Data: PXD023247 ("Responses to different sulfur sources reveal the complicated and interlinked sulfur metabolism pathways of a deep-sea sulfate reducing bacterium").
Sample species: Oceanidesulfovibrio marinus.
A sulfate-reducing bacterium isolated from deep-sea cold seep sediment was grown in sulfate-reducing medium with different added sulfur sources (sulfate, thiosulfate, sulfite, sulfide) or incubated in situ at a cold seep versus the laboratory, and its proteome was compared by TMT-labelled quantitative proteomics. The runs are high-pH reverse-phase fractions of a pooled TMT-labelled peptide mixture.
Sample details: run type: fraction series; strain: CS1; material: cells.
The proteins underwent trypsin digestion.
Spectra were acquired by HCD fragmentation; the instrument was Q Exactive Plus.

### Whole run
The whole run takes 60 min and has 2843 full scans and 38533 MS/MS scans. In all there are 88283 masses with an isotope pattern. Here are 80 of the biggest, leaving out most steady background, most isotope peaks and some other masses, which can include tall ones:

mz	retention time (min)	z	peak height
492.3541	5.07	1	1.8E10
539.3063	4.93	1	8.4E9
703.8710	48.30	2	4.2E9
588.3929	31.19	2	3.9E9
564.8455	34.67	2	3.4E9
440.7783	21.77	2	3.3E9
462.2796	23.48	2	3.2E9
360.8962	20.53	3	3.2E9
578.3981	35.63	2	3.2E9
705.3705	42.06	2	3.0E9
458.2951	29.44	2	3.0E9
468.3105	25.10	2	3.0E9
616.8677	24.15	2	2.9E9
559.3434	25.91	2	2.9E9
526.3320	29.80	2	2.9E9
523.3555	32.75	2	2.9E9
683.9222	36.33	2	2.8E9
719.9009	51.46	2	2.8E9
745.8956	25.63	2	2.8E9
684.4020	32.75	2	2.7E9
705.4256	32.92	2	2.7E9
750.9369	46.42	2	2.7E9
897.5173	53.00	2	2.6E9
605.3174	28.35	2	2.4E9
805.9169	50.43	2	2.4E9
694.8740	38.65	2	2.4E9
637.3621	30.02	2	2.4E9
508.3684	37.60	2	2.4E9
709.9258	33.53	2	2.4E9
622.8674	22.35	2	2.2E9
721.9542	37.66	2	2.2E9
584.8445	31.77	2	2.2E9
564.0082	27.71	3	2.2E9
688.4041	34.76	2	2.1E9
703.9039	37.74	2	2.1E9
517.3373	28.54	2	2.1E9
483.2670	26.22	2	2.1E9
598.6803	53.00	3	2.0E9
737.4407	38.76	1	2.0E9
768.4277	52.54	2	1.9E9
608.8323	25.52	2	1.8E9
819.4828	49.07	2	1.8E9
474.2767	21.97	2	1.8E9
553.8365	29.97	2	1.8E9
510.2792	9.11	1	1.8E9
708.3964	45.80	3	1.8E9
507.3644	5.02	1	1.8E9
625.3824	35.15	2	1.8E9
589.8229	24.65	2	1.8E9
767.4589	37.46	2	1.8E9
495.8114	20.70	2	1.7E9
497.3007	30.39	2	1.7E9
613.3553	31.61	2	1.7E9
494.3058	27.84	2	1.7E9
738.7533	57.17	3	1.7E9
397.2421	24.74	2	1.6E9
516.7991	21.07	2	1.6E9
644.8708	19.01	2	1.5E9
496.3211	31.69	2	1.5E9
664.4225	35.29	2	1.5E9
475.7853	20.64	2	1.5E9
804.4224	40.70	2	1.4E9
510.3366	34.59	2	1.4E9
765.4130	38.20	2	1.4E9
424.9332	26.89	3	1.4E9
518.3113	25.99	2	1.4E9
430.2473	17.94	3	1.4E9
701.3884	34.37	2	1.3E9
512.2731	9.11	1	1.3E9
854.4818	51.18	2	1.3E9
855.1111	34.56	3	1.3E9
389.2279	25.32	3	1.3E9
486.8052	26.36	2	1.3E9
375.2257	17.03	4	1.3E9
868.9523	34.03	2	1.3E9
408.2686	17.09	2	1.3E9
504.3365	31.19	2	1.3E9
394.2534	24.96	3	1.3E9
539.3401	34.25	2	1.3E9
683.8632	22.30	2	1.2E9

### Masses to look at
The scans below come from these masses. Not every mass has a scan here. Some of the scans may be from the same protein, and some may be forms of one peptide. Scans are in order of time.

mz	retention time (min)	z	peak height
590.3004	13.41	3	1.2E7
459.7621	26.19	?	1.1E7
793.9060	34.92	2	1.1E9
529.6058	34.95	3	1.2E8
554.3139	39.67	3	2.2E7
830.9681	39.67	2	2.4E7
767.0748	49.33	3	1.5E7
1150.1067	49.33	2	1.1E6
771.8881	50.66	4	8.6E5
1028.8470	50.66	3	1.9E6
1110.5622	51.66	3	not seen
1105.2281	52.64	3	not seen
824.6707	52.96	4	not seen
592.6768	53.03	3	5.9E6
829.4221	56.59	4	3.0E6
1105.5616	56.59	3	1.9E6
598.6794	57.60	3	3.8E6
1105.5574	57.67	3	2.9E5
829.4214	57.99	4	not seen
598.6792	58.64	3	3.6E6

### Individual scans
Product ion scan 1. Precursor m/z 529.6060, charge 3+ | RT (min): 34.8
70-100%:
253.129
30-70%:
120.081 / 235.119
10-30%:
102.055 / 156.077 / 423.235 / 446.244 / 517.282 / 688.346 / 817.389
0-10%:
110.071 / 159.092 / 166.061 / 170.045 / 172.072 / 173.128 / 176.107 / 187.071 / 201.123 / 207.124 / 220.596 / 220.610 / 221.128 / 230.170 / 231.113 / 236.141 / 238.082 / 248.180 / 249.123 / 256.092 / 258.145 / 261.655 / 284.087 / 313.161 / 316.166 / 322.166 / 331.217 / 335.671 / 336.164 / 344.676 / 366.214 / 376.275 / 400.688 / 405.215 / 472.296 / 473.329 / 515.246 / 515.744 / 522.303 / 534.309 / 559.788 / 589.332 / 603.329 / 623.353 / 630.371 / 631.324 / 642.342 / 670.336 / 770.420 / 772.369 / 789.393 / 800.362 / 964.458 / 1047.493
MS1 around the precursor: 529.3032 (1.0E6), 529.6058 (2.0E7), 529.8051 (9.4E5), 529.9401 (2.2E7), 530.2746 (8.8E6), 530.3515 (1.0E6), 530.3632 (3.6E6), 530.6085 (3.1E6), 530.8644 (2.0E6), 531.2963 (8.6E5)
Labelled peaks:
* 156.077 = y1 +H
* 253.129 = y2 +P
* 366.214 = y3 +I
* 423.235 = y4 +G
* 522.303 = y5 +V
* 261.655 = y5++
* 623.353 = y6 +T
* 770.420 = y7 +F
* 331.217 = b1 +(+229.16)-T
* 446.244 = b2 +D
* 517.282 = b3 +A
* 631.324 = b4 +N
* 688.346 = b5 +G
* 817.389 = b6 +E
* 964.458 = b7 +F
* 235.119 = y2-H2O
* 670.336 = b5-H2O
* 800.362 = b6-NH3
* 1047.493 = b8-H2O
* 603.329 = a4
* 789.393 = a6
* 172.072 = int(NG)
* 173.128 = int(TV-CO)
* 187.071 = int(DA)
* 201.123 = int(TV)
* 221.128 = int(FT-CO)
* 231.113 = int(FT-H2O)
* 249.123 = int(FT)
* 258.145 = int(TVG)
* 405.215 = int(FTVG)
* 102.055 = imm E
* 110.071 = imm H
* 120.081 = imm F
* 230.170 = cleaved tag
Peptide call: (+229.16)-TDANGEFTVGIPH (prob. 0.99)
Protein: DUF4198 domain-containing protein (DQK91_18590, A0A6P1ZCS2)

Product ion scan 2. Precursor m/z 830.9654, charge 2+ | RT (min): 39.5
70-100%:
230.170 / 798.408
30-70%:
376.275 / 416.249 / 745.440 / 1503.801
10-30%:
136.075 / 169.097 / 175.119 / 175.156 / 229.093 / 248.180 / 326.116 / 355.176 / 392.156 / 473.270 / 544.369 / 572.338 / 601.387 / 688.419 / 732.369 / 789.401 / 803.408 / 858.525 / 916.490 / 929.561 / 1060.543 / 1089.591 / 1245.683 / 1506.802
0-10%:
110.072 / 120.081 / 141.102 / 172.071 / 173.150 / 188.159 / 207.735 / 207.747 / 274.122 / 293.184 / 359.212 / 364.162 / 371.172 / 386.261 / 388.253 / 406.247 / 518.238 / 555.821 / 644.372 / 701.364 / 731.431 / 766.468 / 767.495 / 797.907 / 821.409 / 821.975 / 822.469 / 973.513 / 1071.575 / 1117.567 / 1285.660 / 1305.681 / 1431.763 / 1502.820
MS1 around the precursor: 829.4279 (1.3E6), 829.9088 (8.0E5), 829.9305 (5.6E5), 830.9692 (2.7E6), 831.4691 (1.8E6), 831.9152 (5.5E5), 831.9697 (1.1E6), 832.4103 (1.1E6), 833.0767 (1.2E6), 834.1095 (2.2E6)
Labelled peaks:
* 376.275 = y1 +K(+229.16)
* 544.369 = y3 +PA
* 601.387 = y4 +G
* 688.419 = y5 +S
* 745.440 = y6 +G
* 858.525 = y7 +L
* 929.561 = y8 +A
* 1089.591 = y9 +C(+57.02)
* 1245.683 = y11 +GV
* 416.249 = b1 +(+229.16)-W
* 473.270 = b2 +G
* 572.338 = b3 +V
* 732.369 = b4 +C(+57.02)
* 803.408 = b5 +A
* 916.490 = b6 +L
* 973.513 = b7 +G
* 1060.543 = b8 +S
* 1117.567 = b9 +G
* 1285.660 = b11 +PA
* 1071.575 = y9-H2O
* 388.253 = a1
* 141.102 = int(PA-CO)
* 169.097 = int(PA)
* 230.170 = cleaved tag
Peptide call: (+229.16)-WGVC(+57.02)ALGSGPAK(+229.16) (prob. 0.99)
Protein: DUF4198 domain-containing protein (DQK91_18590, A0A6P1ZCS2)

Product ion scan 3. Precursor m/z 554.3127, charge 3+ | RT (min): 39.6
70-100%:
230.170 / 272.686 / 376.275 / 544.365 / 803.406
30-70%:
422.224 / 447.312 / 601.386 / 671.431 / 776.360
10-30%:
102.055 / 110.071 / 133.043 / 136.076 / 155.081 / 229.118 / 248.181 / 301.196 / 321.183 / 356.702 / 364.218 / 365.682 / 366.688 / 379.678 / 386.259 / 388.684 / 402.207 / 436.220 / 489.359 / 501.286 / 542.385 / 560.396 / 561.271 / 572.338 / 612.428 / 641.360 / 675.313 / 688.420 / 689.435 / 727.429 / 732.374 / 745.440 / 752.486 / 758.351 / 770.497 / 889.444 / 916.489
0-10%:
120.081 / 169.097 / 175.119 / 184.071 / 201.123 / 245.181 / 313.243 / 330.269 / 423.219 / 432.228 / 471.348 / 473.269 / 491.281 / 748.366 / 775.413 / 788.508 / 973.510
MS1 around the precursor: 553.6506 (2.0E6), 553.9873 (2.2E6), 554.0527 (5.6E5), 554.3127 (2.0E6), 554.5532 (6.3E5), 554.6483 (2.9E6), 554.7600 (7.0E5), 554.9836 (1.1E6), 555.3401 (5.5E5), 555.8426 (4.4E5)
The same neutral mass as scan 2, in a different charge state and at about the same time. The peaks in common include scan 2's b5, b6, b7, y1, y3, y4, y5 and y6.
Labelled peaks:
* 376.275 = y1 +K(+229.16)
* 447.312 = y2 +A
* 544.365 = y3 +P
* 272.686 = y3++
* 601.386 = y4 +G
* 301.196 = y4++
* 688.420 = y5 +S
* 745.440 = y6 +G
* 473.269 = b2 +(+229.16)-WG
* 572.338 = b3 +V
* 732.374 = b4 +C(+57.02)
* 803.406 = b5 +A
* 916.489 = b6 +L
* 973.510 = b7 +G
* 727.429 = y6-H2O
* 364.218 = y6-H2O++
* 775.413 = a5
* 155.081 = int(GP)
* 169.097 = int(PA)
* 133.043 = imm C(cam)
* 230.170 = cleaved tag
Peptide call: (+229.16)-WGVC(+57.02)ALGSGPAK(+229.16) (prob. 0.99)
Protein: DUF4198 domain-containing protein (DQK91_18590, A0A6P1ZCS2)

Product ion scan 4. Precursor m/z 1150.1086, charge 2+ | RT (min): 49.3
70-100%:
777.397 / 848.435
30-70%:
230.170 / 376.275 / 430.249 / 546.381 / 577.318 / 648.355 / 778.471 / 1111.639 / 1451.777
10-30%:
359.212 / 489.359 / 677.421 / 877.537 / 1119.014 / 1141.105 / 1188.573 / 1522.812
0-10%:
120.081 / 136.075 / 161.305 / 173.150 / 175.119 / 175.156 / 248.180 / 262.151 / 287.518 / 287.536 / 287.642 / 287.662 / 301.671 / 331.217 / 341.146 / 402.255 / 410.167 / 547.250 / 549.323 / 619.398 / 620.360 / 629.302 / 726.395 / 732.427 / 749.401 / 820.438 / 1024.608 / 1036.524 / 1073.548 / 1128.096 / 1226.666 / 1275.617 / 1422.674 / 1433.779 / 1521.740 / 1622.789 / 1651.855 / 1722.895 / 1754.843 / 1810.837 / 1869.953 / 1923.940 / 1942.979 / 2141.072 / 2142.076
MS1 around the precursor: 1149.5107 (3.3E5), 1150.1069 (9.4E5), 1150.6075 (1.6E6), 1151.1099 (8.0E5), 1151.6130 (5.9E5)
Labelled peaks:
* 376.275 = y1 +K(+229.16)
* 489.359 = y2 +I
* 546.381 = y3 +G
* 677.421 = y4 +M
* 778.471 = y5 +T
* 877.537 = y6 +V
* 1024.608 = y7 +F
* 1111.639 = y8 +S
* 1226.666 = y9 +D
* 1451.777 = y11 +PQ
* 726.395 = y11++
* 1522.812 = y12 +A
* 1651.855 = y13 +E
* 1722.895 = y14 +A
* 1869.953 = y15 +F
* 359.212 = b1 +(+229.16)-E
* 430.249 = b2 +A
* 577.318 = b3 +F
* 648.355 = b4 +A
* 777.397 = b5 +E
* 848.435 = b6 +A
* 1073.548 = b8 +PQ
* 1188.573 = b9 +D
* 1422.674 = b11 +SF
* 1521.740 = b12 +V
* 1622.789 = b13 +T
* 1810.837 = b15 +MG
* 1923.940 = b16 +I
* 331.217 = a1
* 402.255 = a2
* 549.323 = a3
* 620.360 = a4
* 749.401 = a5
* 820.438 = a6
* 1141.105 = p-H2O++
* 341.146 = int(PQD)
* 120.081 = imm F
* 230.170 = cleaved tag
Peptide call: (+229.16)-EAFAEAPQDSFVTMGIK(+229.16) (prob. 0.99)
Protein: DUF4198 domain-containing protein (DQK91_18590, A0A6P1ZCS2)

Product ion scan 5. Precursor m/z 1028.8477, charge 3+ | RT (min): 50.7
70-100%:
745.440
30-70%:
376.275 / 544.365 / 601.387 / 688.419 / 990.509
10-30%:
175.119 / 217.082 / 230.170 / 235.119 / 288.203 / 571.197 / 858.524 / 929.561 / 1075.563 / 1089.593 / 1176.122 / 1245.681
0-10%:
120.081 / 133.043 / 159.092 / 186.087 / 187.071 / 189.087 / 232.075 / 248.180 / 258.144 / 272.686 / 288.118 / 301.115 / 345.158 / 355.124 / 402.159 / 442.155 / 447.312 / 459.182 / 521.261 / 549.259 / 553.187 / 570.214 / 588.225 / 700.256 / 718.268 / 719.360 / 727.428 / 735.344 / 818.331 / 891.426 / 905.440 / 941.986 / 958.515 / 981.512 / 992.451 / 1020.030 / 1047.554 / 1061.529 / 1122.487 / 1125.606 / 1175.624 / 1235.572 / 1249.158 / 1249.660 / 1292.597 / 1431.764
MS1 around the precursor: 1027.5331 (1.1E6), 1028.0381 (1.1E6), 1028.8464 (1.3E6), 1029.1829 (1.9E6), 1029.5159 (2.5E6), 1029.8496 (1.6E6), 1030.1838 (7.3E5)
Relative to scan 3, this peptide measures about 1423.61 Da heavier. Recurring here: scan 3's y1, y2, y3, y3++, y4, y5 and y6.
Labelled peaks:
* 376.275 = y1 +K(+229.16)
* 447.312 = y2 +A
* 544.365 = y3 +P
* 272.686 = y3++
* 601.387 = y4 +G
* 688.419 = y5 +S
* 745.440 = y6 +G
* 858.524 = y7 +L
* 929.561 = y8 +A
* 1089.593 = y9 +C(+57.02)
* 1245.681 = y11 +GV
* 1431.764 = y12 +W
* 941.986 = y16++
* 990.509 = y17++ +P
* 1075.563 = y19++ +GI
* 1175.624 = y21++ +TV
* 1249.158 = y22++ +F
* 217.082 = b2 +TD
* 288.118 = b3 +A
* 402.159 = b4 +N
* 459.182 = b5 +G
* 588.225 = b6 +E
* 727.428 = y6-H2O
* 981.512 = y17-H2O++
* 442.155 = b5-NH3
* 570.214 = b6-H2O
* 571.197 = b6-NH3
* 718.268 = b7-NH3
* 818.331 = b8-H2O
* 189.087 = a2
* 186.087 = int(AN)
* 187.071 = int(DA)
* 232.075 = int(C(+57.02)A)
* 235.119 = int(PH)
* 258.144 = int(TVG)
* 301.115 = int(DAN)
* 345.158 = int(C(+57.02)AL)
* 549.259 = int(PHAGW)
* 120.081 = imm F
* 133.043 = imm C(cam)
* 159.092 = imm W
* 230.170 = cleaved tag
* 1176.122 = y21++ iso1
* 1249.660 = y22++ iso1
Peptide call: TDANGEFTVGIPHAGWWGVC(+57.02)ALGSGPAK(+229.16) (prob. 0.99)
Protein: DUF4198 domain-containing protein (DQK91_18590, A0A6P1ZCS2)

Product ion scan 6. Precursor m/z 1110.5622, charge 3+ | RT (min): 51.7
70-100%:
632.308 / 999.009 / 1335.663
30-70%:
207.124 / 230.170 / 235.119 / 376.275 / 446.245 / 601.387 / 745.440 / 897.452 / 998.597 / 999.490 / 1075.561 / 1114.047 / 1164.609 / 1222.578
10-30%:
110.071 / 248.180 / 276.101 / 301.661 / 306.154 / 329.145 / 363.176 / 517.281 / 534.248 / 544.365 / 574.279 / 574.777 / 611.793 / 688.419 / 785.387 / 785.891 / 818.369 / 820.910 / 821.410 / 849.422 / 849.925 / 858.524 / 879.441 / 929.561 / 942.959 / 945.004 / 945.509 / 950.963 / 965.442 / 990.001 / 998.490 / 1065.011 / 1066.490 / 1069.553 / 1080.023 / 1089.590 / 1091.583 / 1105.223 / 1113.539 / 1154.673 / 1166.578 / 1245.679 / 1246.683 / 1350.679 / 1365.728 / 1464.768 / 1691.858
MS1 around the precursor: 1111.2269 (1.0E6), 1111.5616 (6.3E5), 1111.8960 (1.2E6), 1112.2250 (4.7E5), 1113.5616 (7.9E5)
Labelled peaks: nothing assigned
Peptide call: no peptide assigned

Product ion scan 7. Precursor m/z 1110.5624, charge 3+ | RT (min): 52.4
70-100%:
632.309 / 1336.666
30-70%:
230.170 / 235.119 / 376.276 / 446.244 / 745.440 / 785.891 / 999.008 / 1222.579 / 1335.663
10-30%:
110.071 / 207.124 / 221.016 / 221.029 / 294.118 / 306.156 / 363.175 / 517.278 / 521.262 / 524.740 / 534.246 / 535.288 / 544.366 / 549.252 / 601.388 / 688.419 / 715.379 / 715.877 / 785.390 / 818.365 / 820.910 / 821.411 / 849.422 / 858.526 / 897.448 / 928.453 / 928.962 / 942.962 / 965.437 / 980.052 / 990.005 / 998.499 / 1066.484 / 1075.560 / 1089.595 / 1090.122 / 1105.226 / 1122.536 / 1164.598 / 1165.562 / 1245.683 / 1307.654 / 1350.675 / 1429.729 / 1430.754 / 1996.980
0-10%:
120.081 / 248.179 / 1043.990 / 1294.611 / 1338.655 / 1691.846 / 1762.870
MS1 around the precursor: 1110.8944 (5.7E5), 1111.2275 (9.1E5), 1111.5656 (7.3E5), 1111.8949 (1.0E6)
Labelled peaks: nothing assigned
Peptide call: unassigned

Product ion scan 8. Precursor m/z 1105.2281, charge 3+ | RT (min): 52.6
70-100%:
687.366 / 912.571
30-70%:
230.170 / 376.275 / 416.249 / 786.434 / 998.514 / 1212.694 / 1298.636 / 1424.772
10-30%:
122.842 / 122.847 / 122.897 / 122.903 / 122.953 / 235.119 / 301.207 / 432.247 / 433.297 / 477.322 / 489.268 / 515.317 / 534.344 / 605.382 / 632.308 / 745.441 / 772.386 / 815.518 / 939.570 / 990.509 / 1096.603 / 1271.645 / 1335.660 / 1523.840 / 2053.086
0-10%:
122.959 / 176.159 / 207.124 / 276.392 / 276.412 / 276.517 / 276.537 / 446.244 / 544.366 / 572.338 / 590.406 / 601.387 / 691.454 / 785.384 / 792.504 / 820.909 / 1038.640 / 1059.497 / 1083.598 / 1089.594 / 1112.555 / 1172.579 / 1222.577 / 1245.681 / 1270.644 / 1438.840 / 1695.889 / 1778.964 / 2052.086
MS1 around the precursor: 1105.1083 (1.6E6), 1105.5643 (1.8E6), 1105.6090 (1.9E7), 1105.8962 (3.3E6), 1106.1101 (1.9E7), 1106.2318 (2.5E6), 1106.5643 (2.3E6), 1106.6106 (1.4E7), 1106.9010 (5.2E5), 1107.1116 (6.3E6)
Relative to scan 5, this peptide measures about 229.14 Da heavier. The peaks in common include that scan's y1, y3, y4, y6, y9, y11 and y17++.
Labelled peaks:
* 376.275 = y1 +K(+229.16)
* 544.366 = y3 +PA
* 601.387 = y4 +G
* 745.441 = y6 +GS
* 1089.594 = y9 +C(+57.02)AL
* 1245.681 = y11 +GV
* 990.509 = y17++
* 446.244 = b2 +(+229.16)-TD
* 230.170 = cleaved tag
Peptide call: (+229.16)-TDANGEFTVGIPHAGWWGVC(+57.02)ALGSGPAK(+229.16) (prob. 0.90)
Protein: DUF4198 domain-containing protein (DQK91_18590, A0A6P1ZCS2)
Likely interfering peptide: (+229.16)-WVGDVPDGGWPPLATGK(+229.16), charge 2, m/z 1105.61; its peaks: y2 433.297, b2 515.317, y3 534.344, b3 572.338, y4 605.382, b4 687.366, b5 786.434, y6 815.518, y7 912.571, b7 998.514, b9 1112.555, y10 1212.694, b10 1298.636, y12 1424.772, y13 1523.840, y15 1695.889

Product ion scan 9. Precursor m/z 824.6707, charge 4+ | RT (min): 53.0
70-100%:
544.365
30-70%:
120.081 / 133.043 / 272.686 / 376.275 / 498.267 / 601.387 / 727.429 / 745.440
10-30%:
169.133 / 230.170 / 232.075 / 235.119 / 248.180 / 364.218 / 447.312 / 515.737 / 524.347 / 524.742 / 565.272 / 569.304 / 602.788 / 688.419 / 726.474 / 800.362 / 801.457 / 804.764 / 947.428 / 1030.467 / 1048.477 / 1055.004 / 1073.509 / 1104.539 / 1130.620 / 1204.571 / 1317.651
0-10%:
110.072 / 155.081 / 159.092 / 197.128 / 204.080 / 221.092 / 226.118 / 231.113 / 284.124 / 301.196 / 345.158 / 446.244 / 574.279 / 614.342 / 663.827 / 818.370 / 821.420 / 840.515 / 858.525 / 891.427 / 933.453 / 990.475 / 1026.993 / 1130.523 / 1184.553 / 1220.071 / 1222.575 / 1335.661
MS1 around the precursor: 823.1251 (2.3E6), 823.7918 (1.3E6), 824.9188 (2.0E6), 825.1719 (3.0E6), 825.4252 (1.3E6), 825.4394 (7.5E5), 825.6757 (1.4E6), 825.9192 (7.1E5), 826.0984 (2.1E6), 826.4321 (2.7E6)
Labelled peaks: nothing assigned
Peptide call: not identified

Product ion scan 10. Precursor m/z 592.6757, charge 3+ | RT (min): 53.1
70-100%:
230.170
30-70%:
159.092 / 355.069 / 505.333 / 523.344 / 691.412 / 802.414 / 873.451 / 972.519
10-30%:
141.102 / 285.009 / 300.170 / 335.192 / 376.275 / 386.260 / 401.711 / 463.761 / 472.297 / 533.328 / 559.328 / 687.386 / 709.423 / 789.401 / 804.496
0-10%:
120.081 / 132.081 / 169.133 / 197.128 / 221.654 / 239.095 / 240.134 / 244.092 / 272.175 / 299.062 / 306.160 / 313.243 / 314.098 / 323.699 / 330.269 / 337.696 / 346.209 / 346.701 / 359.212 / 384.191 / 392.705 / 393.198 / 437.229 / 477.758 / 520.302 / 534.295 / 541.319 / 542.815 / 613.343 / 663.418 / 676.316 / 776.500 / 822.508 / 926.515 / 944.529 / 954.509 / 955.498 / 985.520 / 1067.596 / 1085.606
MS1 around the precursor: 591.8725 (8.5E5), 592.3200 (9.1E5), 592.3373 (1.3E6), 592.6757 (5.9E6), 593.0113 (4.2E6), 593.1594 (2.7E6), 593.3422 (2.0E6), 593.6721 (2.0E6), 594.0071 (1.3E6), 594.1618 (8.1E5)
Labelled peaks: nothing assigned
Peptide call: not identified

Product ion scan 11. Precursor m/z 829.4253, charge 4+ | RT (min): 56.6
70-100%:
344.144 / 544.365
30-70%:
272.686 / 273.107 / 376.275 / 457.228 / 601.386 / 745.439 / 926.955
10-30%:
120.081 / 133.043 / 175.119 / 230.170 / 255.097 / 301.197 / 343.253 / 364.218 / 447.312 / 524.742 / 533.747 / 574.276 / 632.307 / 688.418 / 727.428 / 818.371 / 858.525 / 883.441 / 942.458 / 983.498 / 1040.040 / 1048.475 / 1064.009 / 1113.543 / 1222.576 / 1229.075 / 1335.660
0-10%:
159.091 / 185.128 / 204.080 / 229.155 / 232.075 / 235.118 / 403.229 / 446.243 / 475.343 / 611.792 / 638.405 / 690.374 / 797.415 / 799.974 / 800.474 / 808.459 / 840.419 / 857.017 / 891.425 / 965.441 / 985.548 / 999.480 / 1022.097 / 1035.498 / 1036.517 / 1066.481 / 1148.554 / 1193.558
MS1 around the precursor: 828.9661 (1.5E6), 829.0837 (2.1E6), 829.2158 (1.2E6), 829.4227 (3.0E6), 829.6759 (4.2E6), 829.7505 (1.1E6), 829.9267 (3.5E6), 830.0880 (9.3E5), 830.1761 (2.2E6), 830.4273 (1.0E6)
Relative to scan 8, the neutral mass is about 1.01 Da heavier. The peaks in common include that scan's b2, y1, y3, y4 and y6.
Labelled peaks:
* 376.275 = y1 +K(+229.16)
* 447.312 = y2 +A
* 544.365 = y3 +P
* 272.686 = y3++
* 601.386 = y4 +G
* 301.197 = y4++
* 688.418 = y5 +S
* 745.439 = y6 +G
* 858.525 = y7 +L
* 446.243 = b2 +(+229.16)-TD
* 632.307 = b4 +AN(+0.98)
* 818.371 = b6 +GE
* 965.441 = b7 +F
* 1066.481 = b8 +T
* 1222.576 = b10 +VG
* 1335.660 = b11 +I
* 942.458 = b16++
* 1035.498 = b17++ +W
* 1064.009 = b18++ +G
* 1113.543 = b19++ +V
* 1193.558 = b20++ +C(+57.02)
* 1229.075 = b21++ +A
* 727.428 = y6-H2O
* 364.218 = y6-H2O++
* 1048.475 = b8-H2O
* 840.419 = b15-H2O++
* 185.128 = int(AL)
* 204.080 = int(C(+57.02)A-CO)
* 232.075 = int(C(+57.02)A)
* 235.118 = int(PH)
* 120.081 = imm F
* 133.043 = imm C(cam)
* 159.091 = imm W
* 230.170 = cleaved tag
Peptide call: (+229.16)-TDAN(+0.98)GEFTVGIPHAGWWGVC(+57.02)ALGSGPAK(+229.16) (prob. 0.98)
Protein: DUF4198 domain-containing protein (DQK91_18590, A0A6P1ZCS2)

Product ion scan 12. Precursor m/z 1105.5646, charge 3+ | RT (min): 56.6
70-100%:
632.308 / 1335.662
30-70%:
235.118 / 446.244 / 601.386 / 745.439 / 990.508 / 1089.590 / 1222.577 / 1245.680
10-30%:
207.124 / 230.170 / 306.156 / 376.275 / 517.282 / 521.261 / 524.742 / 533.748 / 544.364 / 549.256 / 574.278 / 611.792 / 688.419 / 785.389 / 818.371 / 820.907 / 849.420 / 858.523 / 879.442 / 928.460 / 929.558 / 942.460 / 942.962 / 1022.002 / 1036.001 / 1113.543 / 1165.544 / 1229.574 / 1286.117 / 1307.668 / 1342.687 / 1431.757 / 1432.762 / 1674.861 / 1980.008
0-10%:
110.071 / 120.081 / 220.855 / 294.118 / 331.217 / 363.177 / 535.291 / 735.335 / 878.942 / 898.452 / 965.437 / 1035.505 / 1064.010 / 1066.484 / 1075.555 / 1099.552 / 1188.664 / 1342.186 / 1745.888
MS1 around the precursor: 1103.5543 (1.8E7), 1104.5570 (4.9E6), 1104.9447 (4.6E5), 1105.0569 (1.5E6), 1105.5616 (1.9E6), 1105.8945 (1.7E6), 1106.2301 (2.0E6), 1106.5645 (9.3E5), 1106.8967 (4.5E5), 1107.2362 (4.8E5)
Same neutral mass as scan 11, at another charge and at about the same time. Shared peaks include scan 11's b18++, b19++, y1, y3, y4, y5, y6 and y7.
Labelled peaks:
* 376.275 = y1 +K(+229.16)
* 544.364 = y3 +PA
* 601.386 = y4 +G
* 688.419 = y5 +S
* 745.439 = y6 +G
* 858.523 = y7 +L
* 929.558 = y8 +A
* 1089.590 = y9 +C(+57.02)
* 1188.664 = y10 +V
* 1245.680 = y11 +G
* 1431.757 = y12 +W
* 1674.861 = y14 +GW
* 1745.888 = y15 +A
* 1980.008 = y17 +PH
* 990.508 = y17++
* 1075.555 = y19++ +GI
* 1342.186 = y24++
* 331.217 = b1 +(+229.16)-T
* 446.244 = b2 +D
* 517.282 = b3 +A
* 632.308 = b4 +N(+0.98)
* 818.371 = b6 +GE
* 965.437 = b7 +F
* 1066.484 = b8 +T
* 1222.577 = b10 +VG
* 1335.662 = b11 +I
* 785.389 = b13++ +PH
* 820.907 = b14++ +A
* 849.420 = b15++ +G
* 942.460 = b16++ +W
* 1035.505 = b17++ +W
* 1064.010 = b18++ +G
* 1113.543 = b19++ +V
* 1307.668 = a11
* 1099.552 = p-H2O+++
* 207.124 = int(PH-CO)
* 235.118 = int(PH)
* 306.156 = int(PHA)
* 363.177 = int(PHAG)
* 549.256 = int(PHAGW)
* 735.335 = int(PHAGWW)
* 110.071 = imm H
* 120.081 = imm F
* 230.170 = cleaved tag
* 942.962 = b16++ iso1
* 1036.001 = b17++ iso1
* 1342.687 = y24++ iso1
* 1432.762 = y12 iso1
Peptide call: (+229.16)-TDAN(+0.98)GEFTVGIPHAGWWGVC(+57.02)ALGSGPAK(+229.16) (prob. 0.99)
Protein: DUF4198 domain-containing protein (DQK91_18590, A0A6P1ZCS2)

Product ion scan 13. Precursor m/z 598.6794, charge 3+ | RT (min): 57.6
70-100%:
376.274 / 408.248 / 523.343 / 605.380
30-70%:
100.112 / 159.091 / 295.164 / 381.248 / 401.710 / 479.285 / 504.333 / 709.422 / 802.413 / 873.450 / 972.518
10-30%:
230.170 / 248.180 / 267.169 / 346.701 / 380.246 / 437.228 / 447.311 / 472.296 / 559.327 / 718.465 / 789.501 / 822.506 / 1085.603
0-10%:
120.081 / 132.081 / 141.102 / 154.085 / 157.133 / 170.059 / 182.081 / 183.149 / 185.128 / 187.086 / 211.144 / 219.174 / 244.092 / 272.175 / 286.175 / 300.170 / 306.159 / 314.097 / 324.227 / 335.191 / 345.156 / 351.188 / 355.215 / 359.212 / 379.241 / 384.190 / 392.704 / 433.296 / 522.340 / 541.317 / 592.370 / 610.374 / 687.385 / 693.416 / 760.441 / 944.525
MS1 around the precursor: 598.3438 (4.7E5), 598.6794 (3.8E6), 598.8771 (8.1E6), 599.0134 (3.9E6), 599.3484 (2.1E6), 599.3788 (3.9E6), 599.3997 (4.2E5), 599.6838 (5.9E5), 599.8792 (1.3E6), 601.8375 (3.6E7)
Labelled peaks:
* 376.274 = y1 +K(+229.16)
* 523.343 = y2 +F
* 709.422 = y3 +W
* 355.215 = y3++
* 822.506 = y4 +L
* 359.212 = b1 +(+229.16)-E
* 472.296 = b2 +L
* 559.327 = b3 +S
* 687.385 = b4 +Q
* 802.413 = b5 +D
* 873.450 = b6 +A
* 972.518 = b7 +V
* 1085.603 = b8 +L
* 346.701 = y3-NH3++
* 541.317 = b3-H2O
* 944.525 = a7
* 244.092 = int(QD)
* 272.175 = int(LW-CO)
* 300.170 = int(LW)
* 120.081 = imm F
* 159.091 = imm W
* 230.170 = cleaved tag
Peptide call: (+229.16)-ELSQDAVLWFK(+229.16) (prob. 0.99)
Protein: DUF4198 domain-containing protein (DQK91_18590, A0A6P1ZCS2)

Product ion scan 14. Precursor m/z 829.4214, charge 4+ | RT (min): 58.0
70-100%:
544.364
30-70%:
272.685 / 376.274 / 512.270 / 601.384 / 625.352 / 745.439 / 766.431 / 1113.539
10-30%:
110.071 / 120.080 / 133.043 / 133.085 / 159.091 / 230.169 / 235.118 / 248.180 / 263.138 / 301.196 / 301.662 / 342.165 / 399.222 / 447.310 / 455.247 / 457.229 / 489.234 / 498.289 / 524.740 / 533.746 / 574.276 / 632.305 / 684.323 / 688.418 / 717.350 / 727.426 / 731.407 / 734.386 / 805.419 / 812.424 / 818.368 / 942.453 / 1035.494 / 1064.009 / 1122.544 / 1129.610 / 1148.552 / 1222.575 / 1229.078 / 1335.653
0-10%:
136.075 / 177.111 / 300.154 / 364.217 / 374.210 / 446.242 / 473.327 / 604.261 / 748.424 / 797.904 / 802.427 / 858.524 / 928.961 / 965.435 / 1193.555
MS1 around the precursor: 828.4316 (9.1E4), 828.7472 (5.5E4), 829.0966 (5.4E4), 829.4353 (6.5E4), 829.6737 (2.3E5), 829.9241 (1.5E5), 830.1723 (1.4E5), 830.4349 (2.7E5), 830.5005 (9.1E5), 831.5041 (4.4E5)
The same neutral mass as scan 12, at another charge. Recurring here: that scan's b18++, b19++, y1, y3, y4, y5, y6 and y7.
Labelled peaks:
* 376.274 = y1 +K(+229.16)
* 447.310 = y2 +A
* 544.364 = y3 +P
* 272.685 = y3++
* 601.384 = y4 +G
* 301.196 = y4++
* 688.418 = y5 +S
* 745.439 = y6 +G
* 858.524 = y7 +L
* 446.242 = b2 +(+229.16)-TD
* 632.305 = b4 +AN(+0.98)
* 818.368 = b6 +GE
* 965.435 = b7 +F
* 1222.575 = b10 +TVG
* 1335.653 = b11 +I
* 942.453 = b16++
* 1035.494 = b17++ +W
* 1064.009 = b18++ +G
* 1113.539 = b19++ +V
* 1193.555 = b20++ +C(+57.02)
* 1229.078 = b21++ +A
* 727.426 = y6-H2O
* 364.217 = y6-H2O++
* 235.118 = int(PH)
* 110.071 = imm H
* 120.080 = imm F
* 133.043 = imm C(cam)
* 159.091 = imm W
* 230.169 = cleaved tag
Peptide call: (+229.16)-TDAN(+0.98)GEFTVGIPHAGWWGVC(+57.02)ALGSGPAK(+229.16) (prob. 0.98)
Protein: DUF4198 domain-containing protein (DQK91_18590, A0A6P1ZCS2)

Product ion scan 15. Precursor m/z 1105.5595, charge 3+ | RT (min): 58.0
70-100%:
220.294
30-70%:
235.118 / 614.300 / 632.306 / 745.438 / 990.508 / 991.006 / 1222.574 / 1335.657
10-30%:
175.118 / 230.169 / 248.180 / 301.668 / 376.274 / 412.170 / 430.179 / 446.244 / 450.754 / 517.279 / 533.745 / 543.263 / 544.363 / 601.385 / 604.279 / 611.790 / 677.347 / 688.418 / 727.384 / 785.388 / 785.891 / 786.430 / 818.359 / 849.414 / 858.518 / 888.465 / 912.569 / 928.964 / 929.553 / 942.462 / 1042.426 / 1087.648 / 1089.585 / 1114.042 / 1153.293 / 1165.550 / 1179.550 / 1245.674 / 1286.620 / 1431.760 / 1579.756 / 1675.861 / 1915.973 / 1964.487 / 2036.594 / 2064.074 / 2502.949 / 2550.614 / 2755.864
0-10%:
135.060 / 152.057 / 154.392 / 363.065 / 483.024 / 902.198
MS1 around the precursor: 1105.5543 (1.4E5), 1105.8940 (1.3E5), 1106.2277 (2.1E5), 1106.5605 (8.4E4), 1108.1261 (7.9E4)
Same neutral mass as scan 14, in a different charge state and at about the same time. Shared peaks include that scan's b11, b16++, y1, y3, y4, y5, y6 and y7.
Labelled peaks:
* 376.274 = y1 +K(+229.16)
* 544.363 = y3 +PA
* 601.385 = y4 +G
* 688.418 = y5 +S
* 745.438 = y6 +G
* 858.518 = y7 +L
* 929.553 = y8 +A
* 1089.585 = y9 +C(+57.02)
* 1245.674 = y11 +GV
* 1431.760 = y12 +W
* 990.508 = y17++
* 446.244 = b2 +(+229.16)-TD
* 517.279 = b3 +A
* 632.306 = b4 +N(+0.98)
* 818.359 = b6 +GE
* 1165.550 = b9 +FTV
* 1222.574 = b10 +G
* 1335.657 = b11 +I
* 785.388 = b13++ +PH
* 849.414 = b15++ +AG
* 942.462 = b16++ +W
* 614.300 = b4-H2O
* 235.118 = int(PH)
* 230.169 = cleaved tag
* 785.891 = b13++ iso1
* 991.006 = y17++ iso1
Peptide call: (+229.16)-TDAN(+0.98)GEFTVGIPHAGWWGVC(+57.02)ALGSGPAK(+229.16) (prob. 0.99)
Protein: DUF4198 domain-containing protein (DQK91_18590, A0A6P1ZCS2)

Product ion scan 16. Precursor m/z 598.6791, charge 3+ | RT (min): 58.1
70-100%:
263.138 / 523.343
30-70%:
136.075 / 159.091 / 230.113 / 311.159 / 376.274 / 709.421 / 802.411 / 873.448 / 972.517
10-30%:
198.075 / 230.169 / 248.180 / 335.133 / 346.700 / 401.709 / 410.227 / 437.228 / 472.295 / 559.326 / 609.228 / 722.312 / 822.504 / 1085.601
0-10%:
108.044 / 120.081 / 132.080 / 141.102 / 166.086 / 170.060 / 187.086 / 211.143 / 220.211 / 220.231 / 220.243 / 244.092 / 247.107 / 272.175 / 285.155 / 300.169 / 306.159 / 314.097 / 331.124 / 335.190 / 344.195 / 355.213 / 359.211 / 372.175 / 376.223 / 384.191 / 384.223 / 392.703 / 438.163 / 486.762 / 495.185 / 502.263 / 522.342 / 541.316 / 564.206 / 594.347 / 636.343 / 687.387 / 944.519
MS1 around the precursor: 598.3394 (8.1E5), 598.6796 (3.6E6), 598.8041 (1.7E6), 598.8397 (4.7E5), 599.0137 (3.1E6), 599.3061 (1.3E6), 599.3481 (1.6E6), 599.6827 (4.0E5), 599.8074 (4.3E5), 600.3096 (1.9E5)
The same precursor as scan 13. Shared peaks include scan 13's b6, b7, b8, y1, y2, y3, y3++ and y4.
Labelled peaks:
* 376.274 = y1 +K(+229.16)
* 523.343 = y2 +F
* 709.421 = y3 +W
* 355.213 = y3++
* 822.504 = y4 +L
* 359.211 = b1 +(+229.16)-E
* 472.295 = b2 +L
* 559.326 = b3 +S
* 687.387 = b4 +Q
* 802.411 = b5 +D
* 873.448 = b6 +A
* 972.517 = b7 +V
* 1085.601 = b8 +L
* 346.700 = y3-NH3++
* 541.316 = b3-H2O
* 944.519 = a7
* 244.092 = int(QD)
* 272.175 = int(LW-CO)
* 300.169 = int(LW)
* 331.124 = int(SQD)
* 120.081 = imm F
* 159.091 = imm W
* 230.169 = cleaved tag
Peptide call: (+229.16)-ELSQDAVLWFK(+229.16) (prob. 0.99)
Protein: DUF4198 domain-containing protein (DQK91_18590, A0A6P1ZCS2)

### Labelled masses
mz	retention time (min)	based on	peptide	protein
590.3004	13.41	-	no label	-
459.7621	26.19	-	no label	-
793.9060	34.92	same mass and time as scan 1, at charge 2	(+229.16)-TDANGEFTVGIPH	DUF4198 domain-containing protein (A0A6P1ZCS2)
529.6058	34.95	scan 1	(+229.16)-TDANGEFTVGIPH	DUF4198 domain-containing protein (A0A6P1ZCS2)
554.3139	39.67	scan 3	(+229.16)-WGVC(+57.02)ALGSGPAK(+229.16)	DUF4198 domain-containing protein (A0A6P1ZCS2)
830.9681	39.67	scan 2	(+229.16)-WGVC(+57.02)ALGSGPAK(+229.16)	DUF4198 domain-containing protein (A0A6P1ZCS2)
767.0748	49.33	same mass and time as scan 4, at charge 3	(+229.16)-EAFAEAPQDSFVTMGIK(+229.16)	DUF4198 domain-containing protein (A0A6P1ZCS2)
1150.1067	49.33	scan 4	(+229.16)-EAFAEAPQDSFVTMGIK(+229.16)	DUF4198 domain-containing protein (A0A6P1ZCS2)
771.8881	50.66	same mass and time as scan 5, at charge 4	TDANGEFTVGIPHAGWWGVC(+57.02)ALGSGPAK(+229.16)	DUF4198 domain-containing protein (A0A6P1ZCS2)
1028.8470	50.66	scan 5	TDANGEFTVGIPHAGWWGVC(+57.02)ALGSGPAK(+229.16)	DUF4198 domain-containing protein (A0A6P1ZCS2)
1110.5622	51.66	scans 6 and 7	no label	-
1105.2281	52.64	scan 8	(+229.16)-TDANGEFTVGIPHAGWWGVC(+57.02)ALGSGPAK(+229.16)	DUF4198 domain-containing protein (A0A6P1ZCS2)
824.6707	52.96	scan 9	no label	-
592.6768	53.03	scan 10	no label	-
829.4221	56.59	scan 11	(+229.16)-TDAN(+0.98)GEFTVGIPHAGWWGVC(+57.02)ALGSGPAK(+229.16)	DUF4198 domain-containing protein (A0A6P1ZCS2)
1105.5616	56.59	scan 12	(+229.16)-TDAN(+0.98)GEFTVGIPHAGWWGVC(+57.02)ALGSGPAK(+229.16)	DUF4198 domain-containing protein (A0A6P1ZCS2)
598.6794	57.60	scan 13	(+229.16)-ELSQDAVLWFK(+229.16)	DUF4198 domain-containing protein (A0A6P1ZCS2)
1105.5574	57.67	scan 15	(+229.16)-TDAN(+0.98)GEFTVGIPHAGWWGVC(+57.02)ALGSGPAK(+229.16)	DUF4198 domain-containing protein (A0A6P1ZCS2)
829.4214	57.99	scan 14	(+229.16)-TDAN(+0.98)GEFTVGIPHAGWWGVC(+57.02)ALGSGPAK(+229.16)	DUF4198 domain-containing protein (A0A6P1ZCS2)
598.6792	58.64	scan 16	(+229.16)-ELSQDAVLWFK(+229.16)	DUF4198 domain-containing protein (A0A6P1ZCS2)

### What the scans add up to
- Scans 1, 2, 3, 4, 5, 8, 11, 12, 13, 14, 15 and 16: 5 peptides of DUF4198 domain-containing protein (DQK91_18590, A0A6P1ZCS2). These scans cover residues 208-252 and 258-268 of its 273 residues.